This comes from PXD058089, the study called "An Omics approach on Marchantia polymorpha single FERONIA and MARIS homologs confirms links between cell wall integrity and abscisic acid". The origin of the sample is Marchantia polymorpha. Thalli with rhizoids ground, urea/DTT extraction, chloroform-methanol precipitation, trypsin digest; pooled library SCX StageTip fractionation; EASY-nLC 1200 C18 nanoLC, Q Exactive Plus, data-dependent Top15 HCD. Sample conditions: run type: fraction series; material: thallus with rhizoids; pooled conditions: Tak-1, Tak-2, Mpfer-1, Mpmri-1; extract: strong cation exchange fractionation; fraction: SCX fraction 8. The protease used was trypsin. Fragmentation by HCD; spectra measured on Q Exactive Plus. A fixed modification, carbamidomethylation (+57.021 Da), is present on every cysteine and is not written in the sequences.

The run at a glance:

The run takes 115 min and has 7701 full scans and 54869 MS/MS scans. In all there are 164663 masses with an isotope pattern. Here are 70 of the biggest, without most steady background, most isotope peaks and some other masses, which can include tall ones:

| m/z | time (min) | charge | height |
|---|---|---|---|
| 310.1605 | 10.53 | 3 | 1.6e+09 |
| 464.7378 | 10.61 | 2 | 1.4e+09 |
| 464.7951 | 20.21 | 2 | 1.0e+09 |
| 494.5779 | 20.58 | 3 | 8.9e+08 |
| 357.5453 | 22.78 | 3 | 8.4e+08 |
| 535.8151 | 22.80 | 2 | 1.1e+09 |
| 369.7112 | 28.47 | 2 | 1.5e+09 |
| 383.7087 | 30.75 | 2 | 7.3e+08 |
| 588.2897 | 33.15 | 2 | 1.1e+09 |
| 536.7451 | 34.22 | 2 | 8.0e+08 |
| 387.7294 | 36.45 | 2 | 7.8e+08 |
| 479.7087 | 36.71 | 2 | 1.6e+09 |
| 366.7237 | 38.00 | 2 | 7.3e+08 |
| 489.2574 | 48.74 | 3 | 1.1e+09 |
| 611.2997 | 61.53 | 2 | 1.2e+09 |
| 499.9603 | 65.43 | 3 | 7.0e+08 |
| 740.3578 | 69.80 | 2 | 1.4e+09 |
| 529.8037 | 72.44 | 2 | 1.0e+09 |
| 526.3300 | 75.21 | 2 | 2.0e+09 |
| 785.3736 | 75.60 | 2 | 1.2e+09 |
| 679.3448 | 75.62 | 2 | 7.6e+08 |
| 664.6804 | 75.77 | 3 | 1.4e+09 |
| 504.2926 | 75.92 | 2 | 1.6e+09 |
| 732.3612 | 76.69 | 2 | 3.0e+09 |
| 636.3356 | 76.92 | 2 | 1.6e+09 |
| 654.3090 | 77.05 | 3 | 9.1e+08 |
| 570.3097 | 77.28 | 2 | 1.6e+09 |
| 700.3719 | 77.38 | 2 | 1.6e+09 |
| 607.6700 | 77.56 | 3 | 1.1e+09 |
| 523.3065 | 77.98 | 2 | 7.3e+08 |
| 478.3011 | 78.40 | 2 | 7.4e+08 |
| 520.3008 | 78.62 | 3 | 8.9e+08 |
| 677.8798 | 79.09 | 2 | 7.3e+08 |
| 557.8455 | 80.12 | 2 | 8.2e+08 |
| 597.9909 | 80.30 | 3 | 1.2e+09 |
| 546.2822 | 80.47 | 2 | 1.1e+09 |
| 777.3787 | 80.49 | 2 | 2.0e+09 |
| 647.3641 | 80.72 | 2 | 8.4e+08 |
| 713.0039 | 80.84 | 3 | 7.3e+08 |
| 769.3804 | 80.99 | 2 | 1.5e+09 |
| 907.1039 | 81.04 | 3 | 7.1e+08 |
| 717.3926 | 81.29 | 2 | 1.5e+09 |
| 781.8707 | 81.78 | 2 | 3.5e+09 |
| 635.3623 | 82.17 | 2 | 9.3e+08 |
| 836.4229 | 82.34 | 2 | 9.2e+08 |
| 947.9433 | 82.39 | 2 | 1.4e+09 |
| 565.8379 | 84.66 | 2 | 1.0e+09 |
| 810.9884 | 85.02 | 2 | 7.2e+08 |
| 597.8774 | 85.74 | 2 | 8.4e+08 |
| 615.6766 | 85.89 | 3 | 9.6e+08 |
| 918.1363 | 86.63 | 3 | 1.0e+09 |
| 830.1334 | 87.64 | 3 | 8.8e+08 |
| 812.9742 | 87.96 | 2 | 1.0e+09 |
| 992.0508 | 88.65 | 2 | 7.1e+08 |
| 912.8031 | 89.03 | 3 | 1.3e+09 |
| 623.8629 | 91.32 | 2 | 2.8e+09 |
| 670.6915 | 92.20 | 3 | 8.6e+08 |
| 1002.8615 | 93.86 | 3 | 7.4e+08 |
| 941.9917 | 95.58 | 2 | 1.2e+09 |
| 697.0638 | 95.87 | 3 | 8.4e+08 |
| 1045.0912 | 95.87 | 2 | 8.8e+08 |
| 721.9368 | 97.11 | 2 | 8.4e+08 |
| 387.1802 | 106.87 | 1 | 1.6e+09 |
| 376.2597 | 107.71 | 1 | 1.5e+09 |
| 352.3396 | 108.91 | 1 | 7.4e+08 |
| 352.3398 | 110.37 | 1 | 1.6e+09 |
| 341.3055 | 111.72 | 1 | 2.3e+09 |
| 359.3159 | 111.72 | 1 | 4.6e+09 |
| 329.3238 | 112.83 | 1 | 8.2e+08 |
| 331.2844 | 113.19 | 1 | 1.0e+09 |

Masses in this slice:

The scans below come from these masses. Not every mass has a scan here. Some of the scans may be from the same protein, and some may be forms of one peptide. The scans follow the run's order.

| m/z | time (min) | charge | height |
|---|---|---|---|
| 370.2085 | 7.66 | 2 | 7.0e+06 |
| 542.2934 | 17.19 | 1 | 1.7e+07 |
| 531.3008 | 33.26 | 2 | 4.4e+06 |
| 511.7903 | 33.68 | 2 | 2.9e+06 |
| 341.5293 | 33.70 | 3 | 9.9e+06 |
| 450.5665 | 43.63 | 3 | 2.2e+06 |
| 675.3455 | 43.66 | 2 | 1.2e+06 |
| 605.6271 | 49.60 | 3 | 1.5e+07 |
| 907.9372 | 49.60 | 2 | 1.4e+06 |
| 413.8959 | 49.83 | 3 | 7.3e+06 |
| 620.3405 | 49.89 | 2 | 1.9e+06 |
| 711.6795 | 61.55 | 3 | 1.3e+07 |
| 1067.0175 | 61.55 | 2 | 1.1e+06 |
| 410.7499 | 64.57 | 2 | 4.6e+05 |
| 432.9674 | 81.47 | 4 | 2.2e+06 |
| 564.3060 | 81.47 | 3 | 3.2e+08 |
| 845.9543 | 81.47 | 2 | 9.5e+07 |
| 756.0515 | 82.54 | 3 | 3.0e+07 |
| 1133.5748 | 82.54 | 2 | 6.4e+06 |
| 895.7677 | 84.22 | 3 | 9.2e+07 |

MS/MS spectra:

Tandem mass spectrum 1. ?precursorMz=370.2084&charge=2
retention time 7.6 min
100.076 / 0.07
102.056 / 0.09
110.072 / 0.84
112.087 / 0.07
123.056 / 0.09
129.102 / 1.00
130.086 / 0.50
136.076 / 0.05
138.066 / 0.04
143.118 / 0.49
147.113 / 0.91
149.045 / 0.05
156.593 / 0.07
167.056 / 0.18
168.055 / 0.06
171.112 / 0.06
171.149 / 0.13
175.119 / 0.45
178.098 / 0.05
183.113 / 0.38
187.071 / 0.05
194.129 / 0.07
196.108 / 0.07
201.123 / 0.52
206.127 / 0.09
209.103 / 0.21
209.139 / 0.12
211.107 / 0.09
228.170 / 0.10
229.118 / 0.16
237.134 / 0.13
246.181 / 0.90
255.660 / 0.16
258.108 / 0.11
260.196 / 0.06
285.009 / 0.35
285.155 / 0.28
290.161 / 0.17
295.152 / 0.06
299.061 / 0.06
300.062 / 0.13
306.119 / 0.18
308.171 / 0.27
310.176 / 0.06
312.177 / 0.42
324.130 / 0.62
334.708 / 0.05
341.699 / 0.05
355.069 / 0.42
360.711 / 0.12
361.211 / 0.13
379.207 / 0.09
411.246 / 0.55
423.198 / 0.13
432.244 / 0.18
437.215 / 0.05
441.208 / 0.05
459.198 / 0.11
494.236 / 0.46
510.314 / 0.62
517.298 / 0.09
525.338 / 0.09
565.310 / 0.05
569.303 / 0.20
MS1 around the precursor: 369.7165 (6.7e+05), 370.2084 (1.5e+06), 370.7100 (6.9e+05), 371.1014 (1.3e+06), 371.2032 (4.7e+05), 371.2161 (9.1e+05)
What each peak is: 147.11 is y1 +K | 246.18 is y2 +V | 361.21 is y3 +D | 432.24 is y4 +A | 569.30 is y5 +H | 285.16 is y5^2+ | 341.70 is y6^2+ +L | 171.11 is b2 +GL | 308.17 is b3 +H | 379.21 is b4 +A | 494.24 is b5 +D | 129.10 is y1-H2O | 130.09 is y1-NH3 | 228.17 is y2-H2O | 290.16 is b3-H2O | 143.12 is a2 | 324.13 is internal-HAD | 423.20 is internal-HADV | 437.22 is internal-LHAD | 110.07 is imm. H
Hits:
#1 GLHADVK	99%

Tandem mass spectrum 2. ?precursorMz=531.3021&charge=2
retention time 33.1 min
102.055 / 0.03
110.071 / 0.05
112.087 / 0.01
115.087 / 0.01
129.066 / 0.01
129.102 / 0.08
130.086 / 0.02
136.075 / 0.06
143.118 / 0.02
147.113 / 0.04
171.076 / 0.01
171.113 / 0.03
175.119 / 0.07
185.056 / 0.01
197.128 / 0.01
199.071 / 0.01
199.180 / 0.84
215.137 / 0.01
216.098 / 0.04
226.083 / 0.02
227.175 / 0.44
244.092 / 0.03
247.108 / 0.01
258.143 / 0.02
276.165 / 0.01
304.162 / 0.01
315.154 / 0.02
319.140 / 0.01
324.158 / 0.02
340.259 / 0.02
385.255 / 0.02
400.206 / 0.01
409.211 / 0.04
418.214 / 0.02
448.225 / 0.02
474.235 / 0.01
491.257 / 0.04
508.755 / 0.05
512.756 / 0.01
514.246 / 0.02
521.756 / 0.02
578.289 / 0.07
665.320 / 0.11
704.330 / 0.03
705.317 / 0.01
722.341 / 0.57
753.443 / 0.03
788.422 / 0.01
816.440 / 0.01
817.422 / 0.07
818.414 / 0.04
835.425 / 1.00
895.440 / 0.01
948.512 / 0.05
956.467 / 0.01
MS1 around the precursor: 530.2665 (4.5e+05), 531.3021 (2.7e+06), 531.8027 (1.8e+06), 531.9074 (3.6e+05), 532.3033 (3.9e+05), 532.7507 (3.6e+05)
What each peak is: 175.12 is y1 +R | 276.17 is y2 +T | 491.26 is y4 +SQ | 578.29 is y5 +S | 665.32 is y6 +S | 722.34 is y7 +G | 835.43 is y8 +L | 418.21 is y8^2+ | 948.51 is y9 +I | 227.18 is b2 +II | 340.26 is b3 +L | 474.24 is y4-NH3 | 324.16 is y6-H2O^2+ | 704.33 is y7-H2O | 705.32 is y7-NH3 | 817.42 is y8-H2O | 409.21 is y8-H2O^2+ | 199.18 is a2 | 143.12 is internal-LG-CO | 171.11 is internal-LG | 216.10 is internal-SQ | 258.14 is internal-LGS | 112.09 is imm. R-NH3
Hits:
#1 IILGSSSQTR	99%

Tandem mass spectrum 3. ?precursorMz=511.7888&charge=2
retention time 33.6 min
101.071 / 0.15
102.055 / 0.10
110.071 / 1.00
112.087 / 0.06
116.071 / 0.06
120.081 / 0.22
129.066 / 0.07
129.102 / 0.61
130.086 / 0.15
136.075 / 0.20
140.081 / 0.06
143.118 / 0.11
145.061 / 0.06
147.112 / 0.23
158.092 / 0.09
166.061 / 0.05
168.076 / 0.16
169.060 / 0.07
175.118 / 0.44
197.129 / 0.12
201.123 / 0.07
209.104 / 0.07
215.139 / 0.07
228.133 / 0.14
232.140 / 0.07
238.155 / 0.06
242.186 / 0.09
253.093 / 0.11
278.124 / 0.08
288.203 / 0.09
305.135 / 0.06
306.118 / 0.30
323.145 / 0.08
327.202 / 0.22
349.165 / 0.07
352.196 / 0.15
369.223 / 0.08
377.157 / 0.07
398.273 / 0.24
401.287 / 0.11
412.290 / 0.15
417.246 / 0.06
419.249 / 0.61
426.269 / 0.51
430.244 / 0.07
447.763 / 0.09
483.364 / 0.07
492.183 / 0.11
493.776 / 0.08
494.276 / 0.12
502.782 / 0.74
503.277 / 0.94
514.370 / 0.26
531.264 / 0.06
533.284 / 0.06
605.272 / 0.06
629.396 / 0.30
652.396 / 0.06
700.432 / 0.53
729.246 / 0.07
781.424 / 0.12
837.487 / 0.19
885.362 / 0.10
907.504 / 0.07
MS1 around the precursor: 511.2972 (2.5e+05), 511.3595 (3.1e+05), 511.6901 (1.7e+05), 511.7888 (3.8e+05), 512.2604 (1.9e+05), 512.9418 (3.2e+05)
What each peak is: 175.12 is y1 +R | 288.20 is y2 +L | 401.29 is y3 +I | 514.37 is y4 +I | 629.40 is y5 +D | 700.43 is y6 +A | 837.49 is y7 +H | 419.25 is y7^2+ | 447.76 is y8^2+ +G | 323.15 is b3 +QGH | 168.08 is b2-H2O | 169.06 is b2-NH3 | 305.14 is b3-H2O | 306.12 is b3-NH3 | 377.16 is b4-NH3 | 492.18 is b5-NH3 | 101.07 is a1 | 158.09 is a2 | 502.78 is precursor-H2O^2+ | 503.28 is precursor-NH3^2+ | 209.10 is internal-HA | 110.07 is imm. H | 112.09 is imm. R-NH3
Hits:
#1 QGHADIILR	99%

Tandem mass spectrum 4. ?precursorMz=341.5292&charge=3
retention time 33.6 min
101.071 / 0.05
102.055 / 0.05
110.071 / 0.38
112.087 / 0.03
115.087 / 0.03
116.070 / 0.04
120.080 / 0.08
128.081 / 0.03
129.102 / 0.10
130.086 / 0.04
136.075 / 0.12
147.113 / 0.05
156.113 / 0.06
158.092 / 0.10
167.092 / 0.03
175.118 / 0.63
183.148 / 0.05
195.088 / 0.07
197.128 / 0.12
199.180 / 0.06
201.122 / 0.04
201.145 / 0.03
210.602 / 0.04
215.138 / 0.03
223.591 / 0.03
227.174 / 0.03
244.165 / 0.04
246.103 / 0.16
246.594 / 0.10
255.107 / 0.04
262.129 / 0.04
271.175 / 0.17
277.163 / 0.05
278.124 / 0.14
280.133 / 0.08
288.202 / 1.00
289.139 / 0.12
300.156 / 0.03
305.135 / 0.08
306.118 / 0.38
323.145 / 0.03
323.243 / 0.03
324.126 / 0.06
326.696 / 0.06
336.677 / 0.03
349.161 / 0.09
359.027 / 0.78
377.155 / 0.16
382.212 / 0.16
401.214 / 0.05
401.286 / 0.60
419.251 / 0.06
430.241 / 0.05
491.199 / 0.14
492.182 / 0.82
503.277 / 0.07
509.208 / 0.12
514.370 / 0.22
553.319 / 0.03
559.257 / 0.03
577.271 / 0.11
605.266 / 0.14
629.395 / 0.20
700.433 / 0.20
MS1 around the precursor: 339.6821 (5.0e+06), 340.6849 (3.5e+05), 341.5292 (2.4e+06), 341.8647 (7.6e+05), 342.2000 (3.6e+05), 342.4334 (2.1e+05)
Same neutral mass as scan 3, at another charge and at about the same time. Recurring here: scan 3's b3, y1, y2, y3, y4, y5, y6 and y7^2+.
What each peak is: 175.12 is y1 +R | 288.20 is y2 +L | 401.29 is y3 +I | 201.15 is y3^2+ | 514.37 is y4 +I | 629.40 is y5 +D | 700.43 is y6 +A | 419.25 is y7^2+ +H | 323.15 is b3 +QGH | 509.21 is b5 +AD | 255.11 is b5^2+ | 271.18 is y2-NH3 | 305.14 is b3-H2O | 306.12 is b3-NH3 | 377.16 is b4-NH3 | 491.20 is b5-H2O | 492.18 is b5-NH3 | 246.10 is b5-H2O^2+ | 246.59 is b5-NH3^2+ | 605.27 is b6-NH3 | 101.07 is a1 | 158.09 is a2 | 167.09 is internal-GH-CO | 195.09 is internal-GH | 199.18 is internal-II-CO | 227.17 is internal-II | 300.16 is internal-ADI | 110.07 is imm. H | 112.09 is imm. R-NH3
Hits:
#1 QGHADIILR	99%

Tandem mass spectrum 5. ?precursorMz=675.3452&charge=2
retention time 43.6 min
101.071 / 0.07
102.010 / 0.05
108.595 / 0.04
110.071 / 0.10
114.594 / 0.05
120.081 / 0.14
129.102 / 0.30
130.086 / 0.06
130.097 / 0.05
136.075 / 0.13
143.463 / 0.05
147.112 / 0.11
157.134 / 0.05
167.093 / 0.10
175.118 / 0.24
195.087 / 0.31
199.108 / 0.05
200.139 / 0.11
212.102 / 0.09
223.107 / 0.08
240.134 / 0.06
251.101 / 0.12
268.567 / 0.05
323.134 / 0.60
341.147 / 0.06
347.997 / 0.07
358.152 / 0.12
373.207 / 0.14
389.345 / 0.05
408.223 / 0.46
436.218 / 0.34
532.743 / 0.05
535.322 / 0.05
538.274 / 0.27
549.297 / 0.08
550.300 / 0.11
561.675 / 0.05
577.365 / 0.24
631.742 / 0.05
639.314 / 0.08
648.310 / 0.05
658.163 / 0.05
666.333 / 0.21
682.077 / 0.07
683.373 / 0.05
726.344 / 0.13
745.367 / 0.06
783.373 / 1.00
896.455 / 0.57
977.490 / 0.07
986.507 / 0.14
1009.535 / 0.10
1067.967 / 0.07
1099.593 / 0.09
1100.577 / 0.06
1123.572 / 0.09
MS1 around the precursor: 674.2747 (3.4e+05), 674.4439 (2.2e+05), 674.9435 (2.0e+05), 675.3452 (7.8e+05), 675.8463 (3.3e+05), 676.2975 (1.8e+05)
What each peak is: 175.12 is y1 +R | 538.27 is y4 +PHE | 639.31 is y5 +T | 726.34 is y6 +S | 783.37 is y7 +G | 896.46 is y8 +L | 1009.54 is y9 +L | 1123.57 is y10 +N | 341.15 is b3 +EPN | 323.13 is b3-H2O | 436.22 is b4-H2O | 549.30 is b5-H2O | 199.11 is a2 | 666.33 is precursor-H2O^2+ | 212.10 is internal-PN | 110.07 is imm. H
Hits:
#1 EPNLLGSTPHER	99%

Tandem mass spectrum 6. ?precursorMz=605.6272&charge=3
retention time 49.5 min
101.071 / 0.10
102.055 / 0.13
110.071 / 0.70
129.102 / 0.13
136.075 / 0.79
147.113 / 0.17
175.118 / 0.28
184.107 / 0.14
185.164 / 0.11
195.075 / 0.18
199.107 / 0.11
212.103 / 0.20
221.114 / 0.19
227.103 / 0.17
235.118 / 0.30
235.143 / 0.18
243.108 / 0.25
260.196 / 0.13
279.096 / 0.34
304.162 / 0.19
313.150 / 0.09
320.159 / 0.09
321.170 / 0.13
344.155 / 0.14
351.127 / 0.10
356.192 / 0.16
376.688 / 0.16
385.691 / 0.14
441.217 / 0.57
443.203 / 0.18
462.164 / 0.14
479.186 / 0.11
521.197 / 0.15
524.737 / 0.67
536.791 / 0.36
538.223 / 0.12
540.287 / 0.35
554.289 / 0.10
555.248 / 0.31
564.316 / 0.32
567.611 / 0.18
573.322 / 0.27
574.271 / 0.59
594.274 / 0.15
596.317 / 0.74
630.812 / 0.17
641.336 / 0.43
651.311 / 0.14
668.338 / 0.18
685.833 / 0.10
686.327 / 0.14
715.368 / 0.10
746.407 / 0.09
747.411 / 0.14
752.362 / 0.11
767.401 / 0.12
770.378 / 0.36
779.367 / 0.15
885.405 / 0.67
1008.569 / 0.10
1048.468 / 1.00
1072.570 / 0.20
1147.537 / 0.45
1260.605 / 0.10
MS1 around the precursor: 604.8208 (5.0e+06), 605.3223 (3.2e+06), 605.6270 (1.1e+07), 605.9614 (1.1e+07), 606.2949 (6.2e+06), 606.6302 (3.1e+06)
What each peak is: 175.12 is y1 +R | 304.16 is y2 +E | 441.22 is y3 +H | 221.11 is y3^2+ | 540.29 is y4 +V | 641.34 is y5 +T | 321.17 is y5^2+ | 770.38 is y6 +E | 385.69 is y6^2+ | 885.41 is y7 +D | 443.20 is y7^2+ | 1048.47 is y8 +Y | 524.74 is y8^2+ | 1147.54 is y9 +V | 574.27 is y9^2+ | 1260.61 is y10 +I | 630.81 is y10^2+ | 567.61 is y14^3+ | 212.10 is b2 +NP | 313.15 is b3 +T | 555.25 is b5 +NQ | 668.34 is b6 +I | 767.40 is b7 +V | 752.36 is y6-H2O | 376.69 is y6-H2O^2+ | 685.83 is y11-H2O^2+ | 686.33 is y11-NH3^2+ | 195.08 is b2-NH3 | 538.22 is b5-NH3 | 651.31 is b6-NH3 | 184.11 is a2 | 199.11 is internal-PT | 243.11 is internal-NQ | 279.10 is internal-YD | 344.16 is internal-TNQ | 356.19 is internal-NQI | 554.29 is internal-PTNQI | 101.07 is imm. Q | 102.06 is imm. E | 110.07 is imm. H | 136.08 is imm. Y
Hits:
#1 NPTNQIVYDETVHER	99%

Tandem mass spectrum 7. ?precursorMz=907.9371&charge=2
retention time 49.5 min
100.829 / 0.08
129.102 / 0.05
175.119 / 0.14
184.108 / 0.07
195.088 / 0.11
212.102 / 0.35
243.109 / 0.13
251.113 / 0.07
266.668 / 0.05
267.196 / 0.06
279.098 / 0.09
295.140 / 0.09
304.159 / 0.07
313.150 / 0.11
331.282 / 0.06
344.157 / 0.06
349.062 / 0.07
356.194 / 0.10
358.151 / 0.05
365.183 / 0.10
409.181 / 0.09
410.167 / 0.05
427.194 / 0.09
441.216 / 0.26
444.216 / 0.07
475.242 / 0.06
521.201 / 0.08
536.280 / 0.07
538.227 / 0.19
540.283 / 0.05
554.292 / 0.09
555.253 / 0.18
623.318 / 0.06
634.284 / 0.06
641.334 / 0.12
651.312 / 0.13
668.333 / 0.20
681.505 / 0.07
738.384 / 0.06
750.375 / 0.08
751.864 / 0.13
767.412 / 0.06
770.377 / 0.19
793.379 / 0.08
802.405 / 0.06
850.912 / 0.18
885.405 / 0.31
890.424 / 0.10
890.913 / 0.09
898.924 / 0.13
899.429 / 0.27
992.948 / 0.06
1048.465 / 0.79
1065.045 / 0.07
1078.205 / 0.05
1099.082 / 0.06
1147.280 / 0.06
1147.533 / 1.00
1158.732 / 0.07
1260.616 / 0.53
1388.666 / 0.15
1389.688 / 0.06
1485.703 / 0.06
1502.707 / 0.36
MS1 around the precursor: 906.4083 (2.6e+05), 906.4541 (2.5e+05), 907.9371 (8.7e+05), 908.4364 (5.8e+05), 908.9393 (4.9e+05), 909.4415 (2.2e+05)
The same neutral mass as scan 6, in a different charge state and at about the same time. Recurring here: that scan's y3, y4, y5, y6, y7, y8, y9 and y10.
What each peak is: 175.12 is y1 +R | 304.16 is y2 +E | 441.22 is y3 +H | 540.28 is y4 +V | 641.33 is y5 +T | 770.38 is y6 +E | 885.41 is y7 +D | 1048.47 is y8 +Y | 1147.53 is y9 +V | 1260.62 is y10 +I | 1388.67 is y11 +Q | 1502.71 is y12 +N | 751.86 is y12^2+ | 850.91 is y14^2+ +PT | 212.10 is b2 +NP | 313.15 is b3 +T | 427.19 is b4 +N | 555.25 is b5 +Q | 668.33 is b6 +I | 767.41 is b7 +V | 623.32 is y5-H2O | 1485.70 is y12-NH3 | 793.38 is y13-H2O^2+ | 295.14 is b3-H2O | 409.18 is b4-H2O | 410.17 is b4-NH3 | 538.23 is b5-NH3 | 651.31 is b6-NH3 | 750.38 is b7-NH3 | 184.11 is a2 | 898.92 is precursor-H2O^2+ | 899.43 is precursor-NH3^2+ | 243.11 is internal-NQ | 279.10 is internal-YD | 344.16 is internal-TNQ | 356.19 is internal-NQI | 554.29 is internal-PTNQI
Hits:
#1 NPTNQIVYDETVHER	99%

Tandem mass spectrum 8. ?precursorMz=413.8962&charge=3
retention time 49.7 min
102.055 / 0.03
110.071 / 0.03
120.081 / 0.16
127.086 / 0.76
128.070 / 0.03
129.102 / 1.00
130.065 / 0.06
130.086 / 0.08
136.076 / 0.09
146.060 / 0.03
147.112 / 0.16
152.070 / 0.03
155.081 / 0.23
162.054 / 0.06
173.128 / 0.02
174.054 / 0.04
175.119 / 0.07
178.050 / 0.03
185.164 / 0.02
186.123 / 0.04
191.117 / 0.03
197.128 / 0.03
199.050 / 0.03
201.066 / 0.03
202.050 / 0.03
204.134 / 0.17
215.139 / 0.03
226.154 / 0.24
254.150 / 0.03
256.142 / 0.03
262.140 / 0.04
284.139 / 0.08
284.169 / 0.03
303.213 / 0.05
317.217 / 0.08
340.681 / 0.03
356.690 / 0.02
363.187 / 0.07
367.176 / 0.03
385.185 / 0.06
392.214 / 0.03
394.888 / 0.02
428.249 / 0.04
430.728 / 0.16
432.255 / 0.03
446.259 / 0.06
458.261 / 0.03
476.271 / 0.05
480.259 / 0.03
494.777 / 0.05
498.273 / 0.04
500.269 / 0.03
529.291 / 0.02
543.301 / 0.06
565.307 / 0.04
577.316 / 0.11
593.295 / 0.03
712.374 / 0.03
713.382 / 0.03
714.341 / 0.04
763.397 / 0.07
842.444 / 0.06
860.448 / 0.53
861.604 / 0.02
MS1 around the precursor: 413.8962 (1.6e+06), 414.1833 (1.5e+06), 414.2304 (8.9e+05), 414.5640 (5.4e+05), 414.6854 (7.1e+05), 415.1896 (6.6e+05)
What each peak is: 147.11 is y1 +K | 262.14 is y2 +D | 363.19 is y3 +T | 476.27 is y4 +L | 577.32 is y5 +T | 763.40 is y6 +W | 860.45 is y7 +P | 430.73 is y7^2+ | 494.78 is y8^2+ +K | 543.30 is y9^2+ +P | 394.89 is y10^3+ +P | 155.08 is b2 +GP | 129.10 is y1-H2O | 130.09 is y1-NH3 | 458.26 is y4-H2O | 842.44 is y7-H2O | 127.09 is a2 | 197.13 is internal-TL-H2O | 215.14 is internal-TL | 226.15 is internal-PK | 256.14 is internal-PW-CO | 284.14 is internal-PW | 367.18 is internal-PWT-H2O | 385.19 is internal-PWT | 498.27 is internal-PWTL | 714.34 is internal-PWTLTD
Hits:
#1 GPPKPWTLTDK	99%

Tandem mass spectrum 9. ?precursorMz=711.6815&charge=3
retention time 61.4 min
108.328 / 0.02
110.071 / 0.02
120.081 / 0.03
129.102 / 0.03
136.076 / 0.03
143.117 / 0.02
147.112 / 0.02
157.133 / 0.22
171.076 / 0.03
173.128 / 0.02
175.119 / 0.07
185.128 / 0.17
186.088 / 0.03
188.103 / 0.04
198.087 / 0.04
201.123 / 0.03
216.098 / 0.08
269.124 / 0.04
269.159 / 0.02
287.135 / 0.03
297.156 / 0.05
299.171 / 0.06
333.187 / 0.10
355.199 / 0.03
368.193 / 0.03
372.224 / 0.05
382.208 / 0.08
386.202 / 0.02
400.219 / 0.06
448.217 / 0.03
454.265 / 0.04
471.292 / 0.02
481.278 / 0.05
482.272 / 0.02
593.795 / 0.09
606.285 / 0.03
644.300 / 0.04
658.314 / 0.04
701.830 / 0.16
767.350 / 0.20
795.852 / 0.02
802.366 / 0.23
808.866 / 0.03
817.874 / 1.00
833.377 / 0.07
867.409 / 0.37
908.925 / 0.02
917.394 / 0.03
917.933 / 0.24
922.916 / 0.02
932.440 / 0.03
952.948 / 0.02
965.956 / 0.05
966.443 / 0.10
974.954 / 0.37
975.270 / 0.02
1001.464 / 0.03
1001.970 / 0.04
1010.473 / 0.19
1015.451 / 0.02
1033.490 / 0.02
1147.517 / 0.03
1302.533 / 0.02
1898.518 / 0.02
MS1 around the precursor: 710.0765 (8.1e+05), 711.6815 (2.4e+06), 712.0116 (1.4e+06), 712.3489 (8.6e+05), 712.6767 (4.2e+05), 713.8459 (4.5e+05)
What each peak is: 175.12 is y1 +R | 333.19 is y3 +SA | 448.22 is y4 +D | 802.37 is y7 +PQE | 917.39 is y8 +D | 593.80 is y10^2+ +LR | 658.31 is y11^2+ +E | 701.83 is y12^2+ +S | 767.35 is y13^2+ +M | 817.87 is y14^2+ +T | 867.41 is y15^2+ +V | 917.93 is y16^2+ +T | 974.95 is y17^2+ +N | 1010.47 is y18^2+ +A | 185.13 is b2 +LA | 299.17 is b3 +N | 400.22 is b4 +T | 216.10 is y4-NH3^2+ | 808.87 is y14-H2O^2+ | 908.93 is y16-H2O^2+ | 965.96 is y17-H2O^2+ | 966.44 is y17-NH3^2+ | 1001.46 is y18-H2O^2+ | 382.21 is b4-H2O | 481.28 is b5-H2O | 157.13 is a2 | 372.22 is a4 | 173.13 is internal-TV-CO | 186.09 is internal-AN | 201.12 is internal-TV | 269.12 is internal-ANT-H2O | 287.14 is internal-ANT | 386.20 is internal-ANTV | 482.27 is internal-LRDP | 1001.97 is y18-H2O^2+ isotope
Hits:
#1 LANTVTMSELRDPQEDSAR	99%

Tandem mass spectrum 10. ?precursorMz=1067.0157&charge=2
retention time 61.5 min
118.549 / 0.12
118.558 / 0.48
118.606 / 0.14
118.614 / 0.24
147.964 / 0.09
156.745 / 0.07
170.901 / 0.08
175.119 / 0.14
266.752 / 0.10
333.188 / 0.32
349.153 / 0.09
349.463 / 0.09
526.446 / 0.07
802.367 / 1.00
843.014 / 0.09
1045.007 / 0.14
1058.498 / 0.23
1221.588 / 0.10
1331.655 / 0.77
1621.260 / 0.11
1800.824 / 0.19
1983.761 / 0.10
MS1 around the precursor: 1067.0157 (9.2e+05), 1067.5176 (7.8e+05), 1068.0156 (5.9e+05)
The same neutral mass as scan 9, at another charge and at about the same time. Shared peaks include that scan's y1, y3 and y7.
What each peak is: 175.12 is y1 +R | 333.19 is y3 +SA | 802.37 is y7 | 1331.66 is b12 | 1800.82 is b16 | 1058.50 is precursor-NH3^2+
Hits:
#1 LANTVTMSELRDPQEDSAR	60%

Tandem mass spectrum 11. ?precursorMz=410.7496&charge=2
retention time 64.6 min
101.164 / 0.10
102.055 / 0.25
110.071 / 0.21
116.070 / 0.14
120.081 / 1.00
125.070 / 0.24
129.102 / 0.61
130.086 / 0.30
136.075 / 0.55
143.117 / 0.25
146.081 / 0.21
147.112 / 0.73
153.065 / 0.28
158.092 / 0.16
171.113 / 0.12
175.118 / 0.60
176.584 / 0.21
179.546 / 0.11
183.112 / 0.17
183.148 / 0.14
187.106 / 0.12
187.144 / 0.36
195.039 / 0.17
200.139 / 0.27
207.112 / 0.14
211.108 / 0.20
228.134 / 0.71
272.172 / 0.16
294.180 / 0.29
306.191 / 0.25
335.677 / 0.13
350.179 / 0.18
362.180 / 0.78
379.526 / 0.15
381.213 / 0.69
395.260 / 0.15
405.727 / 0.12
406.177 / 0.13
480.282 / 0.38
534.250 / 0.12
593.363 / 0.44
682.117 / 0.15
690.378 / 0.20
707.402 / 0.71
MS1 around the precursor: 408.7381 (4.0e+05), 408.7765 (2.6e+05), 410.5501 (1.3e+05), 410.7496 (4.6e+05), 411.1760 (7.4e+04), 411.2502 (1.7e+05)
What each peak is: 147.11 is y1 +K | 294.18 is y2 +F | 381.21 is y3 +S | 480.28 is y4 +V | 593.36 is y5 +I | 707.40 is y6 +N | 228.13 is b2 +IN | 129.10 is y1-H2O | 130.09 is y1-NH3 | 690.38 is y6-NH3 | 211.11 is b2-NH3 | 200.14 is a2 | 187.11 is internal-VS | 120.08 is imm. F
Hits:
#1 INIVSFK	99%

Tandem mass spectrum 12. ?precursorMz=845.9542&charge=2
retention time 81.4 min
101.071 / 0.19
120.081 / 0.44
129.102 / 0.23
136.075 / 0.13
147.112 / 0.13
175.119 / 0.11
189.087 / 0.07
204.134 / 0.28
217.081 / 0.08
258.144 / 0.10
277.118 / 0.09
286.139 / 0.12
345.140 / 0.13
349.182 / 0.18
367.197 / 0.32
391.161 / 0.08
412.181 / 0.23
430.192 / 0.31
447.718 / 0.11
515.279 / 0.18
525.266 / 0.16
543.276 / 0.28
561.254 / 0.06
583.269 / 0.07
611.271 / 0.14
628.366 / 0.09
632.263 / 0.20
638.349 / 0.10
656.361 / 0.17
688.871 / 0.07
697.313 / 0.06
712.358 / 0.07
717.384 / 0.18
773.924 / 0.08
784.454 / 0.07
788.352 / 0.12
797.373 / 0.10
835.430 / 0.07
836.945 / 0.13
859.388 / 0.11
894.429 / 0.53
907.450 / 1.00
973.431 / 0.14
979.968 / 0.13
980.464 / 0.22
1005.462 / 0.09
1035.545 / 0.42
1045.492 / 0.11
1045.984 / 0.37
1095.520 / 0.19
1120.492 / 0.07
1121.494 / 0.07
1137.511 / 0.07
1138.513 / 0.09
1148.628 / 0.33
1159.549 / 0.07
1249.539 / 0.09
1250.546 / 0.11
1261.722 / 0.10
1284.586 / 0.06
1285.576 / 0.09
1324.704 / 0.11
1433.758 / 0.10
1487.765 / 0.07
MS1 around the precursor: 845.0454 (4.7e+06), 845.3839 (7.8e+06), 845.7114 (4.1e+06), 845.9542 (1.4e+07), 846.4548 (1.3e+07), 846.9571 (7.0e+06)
What each peak is: 147.11 is y1 +K | 204.13 is y2 +G | 367.20 is y3 +Y | 583.27 is y5 +SE | 697.31 is y6 +N | 907.45 is y8 +PL | 1035.55 is y9 +K | 1148.63 is y10 +L | 1261.72 is y11 +I | 688.87 is y12^2+ +D | 1433.76 is y13 +G | 717.38 is y13^2+ | 773.92 is y14^2+ +I | 258.14 is b3 +SGI | 430.19 is b5 +GD | 543.28 is b6 +I | 656.36 is b7 +L | 784.45 is b8 +K | 1324.70 is b13 | 1487.77 is b14 +Y | 129.10 is y1-H2O | 412.18 is b5-H2O | 525.27 is b6-H2O | 638.35 is b7-H2O | 515.28 is a6 | 628.37 is a7 | 836.95 is precursor-H2O^2+ | 189.09 is internal-SE-CO | 217.08 is internal-SE | 286.14 is internal-IGD | 136.08 is imm. Y
Hits:
#1 SGIGDILKPLNSEYGK	99%

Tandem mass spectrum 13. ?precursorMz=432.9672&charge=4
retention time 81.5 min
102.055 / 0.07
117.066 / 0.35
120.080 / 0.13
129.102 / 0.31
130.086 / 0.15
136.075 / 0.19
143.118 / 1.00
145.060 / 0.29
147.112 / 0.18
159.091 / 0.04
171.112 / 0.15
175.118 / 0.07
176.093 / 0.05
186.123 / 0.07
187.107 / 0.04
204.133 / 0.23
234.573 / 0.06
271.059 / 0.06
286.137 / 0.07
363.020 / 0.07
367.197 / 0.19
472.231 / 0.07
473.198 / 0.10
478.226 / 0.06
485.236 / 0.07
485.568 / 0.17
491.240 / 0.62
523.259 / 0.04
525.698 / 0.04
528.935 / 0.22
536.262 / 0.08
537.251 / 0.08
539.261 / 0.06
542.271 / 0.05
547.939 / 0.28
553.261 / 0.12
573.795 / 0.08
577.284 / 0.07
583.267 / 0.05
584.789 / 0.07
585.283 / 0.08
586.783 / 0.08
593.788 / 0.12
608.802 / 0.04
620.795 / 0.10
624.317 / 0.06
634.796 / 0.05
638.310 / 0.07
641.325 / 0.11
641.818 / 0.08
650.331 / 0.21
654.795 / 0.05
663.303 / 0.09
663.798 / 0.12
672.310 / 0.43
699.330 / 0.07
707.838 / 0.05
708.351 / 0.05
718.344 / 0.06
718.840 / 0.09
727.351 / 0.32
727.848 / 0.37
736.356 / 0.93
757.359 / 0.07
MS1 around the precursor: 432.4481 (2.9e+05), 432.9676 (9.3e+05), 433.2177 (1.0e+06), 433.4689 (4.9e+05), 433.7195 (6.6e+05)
What each peak is: no assignments
Hits: no reliable match

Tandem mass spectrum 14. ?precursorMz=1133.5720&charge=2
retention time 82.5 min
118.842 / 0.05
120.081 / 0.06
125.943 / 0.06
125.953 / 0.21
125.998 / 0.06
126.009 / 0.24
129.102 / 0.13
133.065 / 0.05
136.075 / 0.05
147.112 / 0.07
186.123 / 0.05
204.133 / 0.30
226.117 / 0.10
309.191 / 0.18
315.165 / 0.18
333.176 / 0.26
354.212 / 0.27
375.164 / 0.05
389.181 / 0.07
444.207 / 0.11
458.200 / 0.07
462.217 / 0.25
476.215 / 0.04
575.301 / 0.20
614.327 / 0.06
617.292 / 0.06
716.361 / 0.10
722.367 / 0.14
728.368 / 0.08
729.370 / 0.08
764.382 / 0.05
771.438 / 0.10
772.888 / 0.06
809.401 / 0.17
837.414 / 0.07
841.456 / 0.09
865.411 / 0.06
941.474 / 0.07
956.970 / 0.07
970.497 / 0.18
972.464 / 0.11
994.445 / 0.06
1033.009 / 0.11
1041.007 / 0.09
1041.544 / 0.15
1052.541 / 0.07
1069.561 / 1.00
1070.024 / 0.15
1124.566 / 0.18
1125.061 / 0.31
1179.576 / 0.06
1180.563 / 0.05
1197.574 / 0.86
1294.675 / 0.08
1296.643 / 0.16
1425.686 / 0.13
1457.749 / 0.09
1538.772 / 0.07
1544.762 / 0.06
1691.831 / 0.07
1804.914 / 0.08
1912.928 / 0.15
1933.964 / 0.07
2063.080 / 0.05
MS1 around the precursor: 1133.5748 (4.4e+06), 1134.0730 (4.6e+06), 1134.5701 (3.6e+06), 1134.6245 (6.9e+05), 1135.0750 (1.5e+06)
What each peak is: 147.11 is y1 +K | 204.13 is y2 +G | 333.18 is y3 +E | 462.22 is y4 +E | 575.30 is y5 +L | 722.37 is y6 +F | 809.40 is y7 +S | 972.46 is y8 +Y | 1197.57 is y10 +PQ | 1296.64 is y11 +V | 1425.69 is y12 +E | 1538.77 is y13 +L | 1912.93 is y16 +PYN | 956.97 is y16^2+ | 1041.01 is y18^2+ +PA | 186.12 is b2 +KG | 354.21 is b4 +PA | 614.33 is b6 +PY | 728.37 is b7 +N | 841.46 is b8 +L | 970.50 is b9 +E | 1069.56 is b10 +V | 1294.68 is b12 +PQ | 1457.75 is b13 +Y | 729.37 is b13^2+ | 1544.76 is b14 +S | 772.89 is b14^2+ | 1691.83 is b15 +F | 1804.91 is b16 +L | 1933.96 is b17 +E | 129.10 is y1-H2O | 315.17 is y3-H2O | 444.21 is y4-H2O | 1179.58 is y10-H2O | 1052.54 is b10-NH3 | 764.38 is b14-NH3^2+ | 837.41 is b15-H2O^2+ | 1124.57 is precursor-H2O^2+ | 1125.06 is precursor-NH3^2+ | 226.12 is internal-PQ | 375.16 is internal-PYN | 389.18 is internal-PQY | 476.22 is internal-PQYS | 617.29 is internal-PYNLE | 716.36 is internal-PYNLEV | 120.08 is imm. F | 136.08 is imm. Y
Hits:
#1 KGPAPYNLEVPQYSFLEEGK	99%

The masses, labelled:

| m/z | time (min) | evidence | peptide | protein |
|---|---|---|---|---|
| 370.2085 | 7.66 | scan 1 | GLHADVK | Maf-like protein (A0AAF6BYP5) |
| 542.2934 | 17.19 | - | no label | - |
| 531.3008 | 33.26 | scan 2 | IILGSSSQTR | Maf-like protein (A0AAF6BYP5) |
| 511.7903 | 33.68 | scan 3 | QGHADIILR | Mitochondrial glycoprotein (A0A176VZR4) |
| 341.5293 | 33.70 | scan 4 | QGHADIILR | Mitochondrial glycoprotein (A0A176VZR4) |
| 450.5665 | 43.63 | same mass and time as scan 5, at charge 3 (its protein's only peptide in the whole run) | EPNLLGSTPHER | glutathione transferase (A0A176WDZ4) (rests on one peptide) |
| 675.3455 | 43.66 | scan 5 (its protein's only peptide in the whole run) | EPNLLGSTPHER | glutathione transferase (A0A176WDZ4) (rests on one peptide) |
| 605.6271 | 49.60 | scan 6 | NPTNQIVYDETVHER | quinol--cytochrome-c reductase (A0A176WGF2) |
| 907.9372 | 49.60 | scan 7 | NPTNQIVYDETVHER | quinol--cytochrome-c reductase (A0A176WGF2) |
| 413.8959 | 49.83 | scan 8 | GPPKPWTLTDK | Mitochondrial glycoprotein (A0A176VZR4) |
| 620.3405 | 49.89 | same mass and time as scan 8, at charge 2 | GPPKPWTLTDK | Mitochondrial glycoprotein (A0A176VZR4) |
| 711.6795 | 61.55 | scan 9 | LANTVTMSELRDPQEDSAR | quinol--cytochrome-c reductase (A0A176WGF2) |
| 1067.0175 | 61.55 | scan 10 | LANTVTMSELRDPQEDSAR (uncertain) | quinol--cytochrome-c reductase (A0A176WGF2), if the peptide is right |
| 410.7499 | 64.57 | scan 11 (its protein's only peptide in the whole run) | INIVSFK | ZZ-type domain-containing protein (A0AAF6B6B8) (rests on one peptide) |
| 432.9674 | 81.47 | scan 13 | no label | - |
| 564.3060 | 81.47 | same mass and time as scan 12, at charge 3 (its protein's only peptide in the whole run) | SGIGDILKPLNSEYGK | psbH (rests on one peptide) |
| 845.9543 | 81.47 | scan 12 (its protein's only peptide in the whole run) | SGIGDILKPLNSEYGK | psbH (rests on one peptide) |
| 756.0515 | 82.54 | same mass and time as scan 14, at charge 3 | KGPAPYNLEVPQYSFLEEGK | quinol--cytochrome-c reductase (A0A176WGF2) |
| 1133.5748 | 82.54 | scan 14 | KGPAPYNLEVPQYSFLEEGK | quinol--cytochrome-c reductase (A0A176WGF2) |
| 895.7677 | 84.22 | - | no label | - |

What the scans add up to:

- Scans 1 and 2: 2 peptides of Maf-like protein (Mp_7g12230, A0AAF6BYP5). These scans cover residues 2-18 of its 207 residues.
- Scans 3, 4 and 8: 2 peptides of Mitochondrial glycoprotein (AXG93_3040s1180, A0A176VZR4). These scans cover residues 97-116 of its 262 residues.
- Scans 6, 7, 9 and 14: 3 peptides of quinol--cytochrome-c reductase (AXG93_3384s1450, A0A176WGF2). These scans cover residues 114-128, 212-230 and 277-296 of its 300 residues. Scan 10 may belong here too.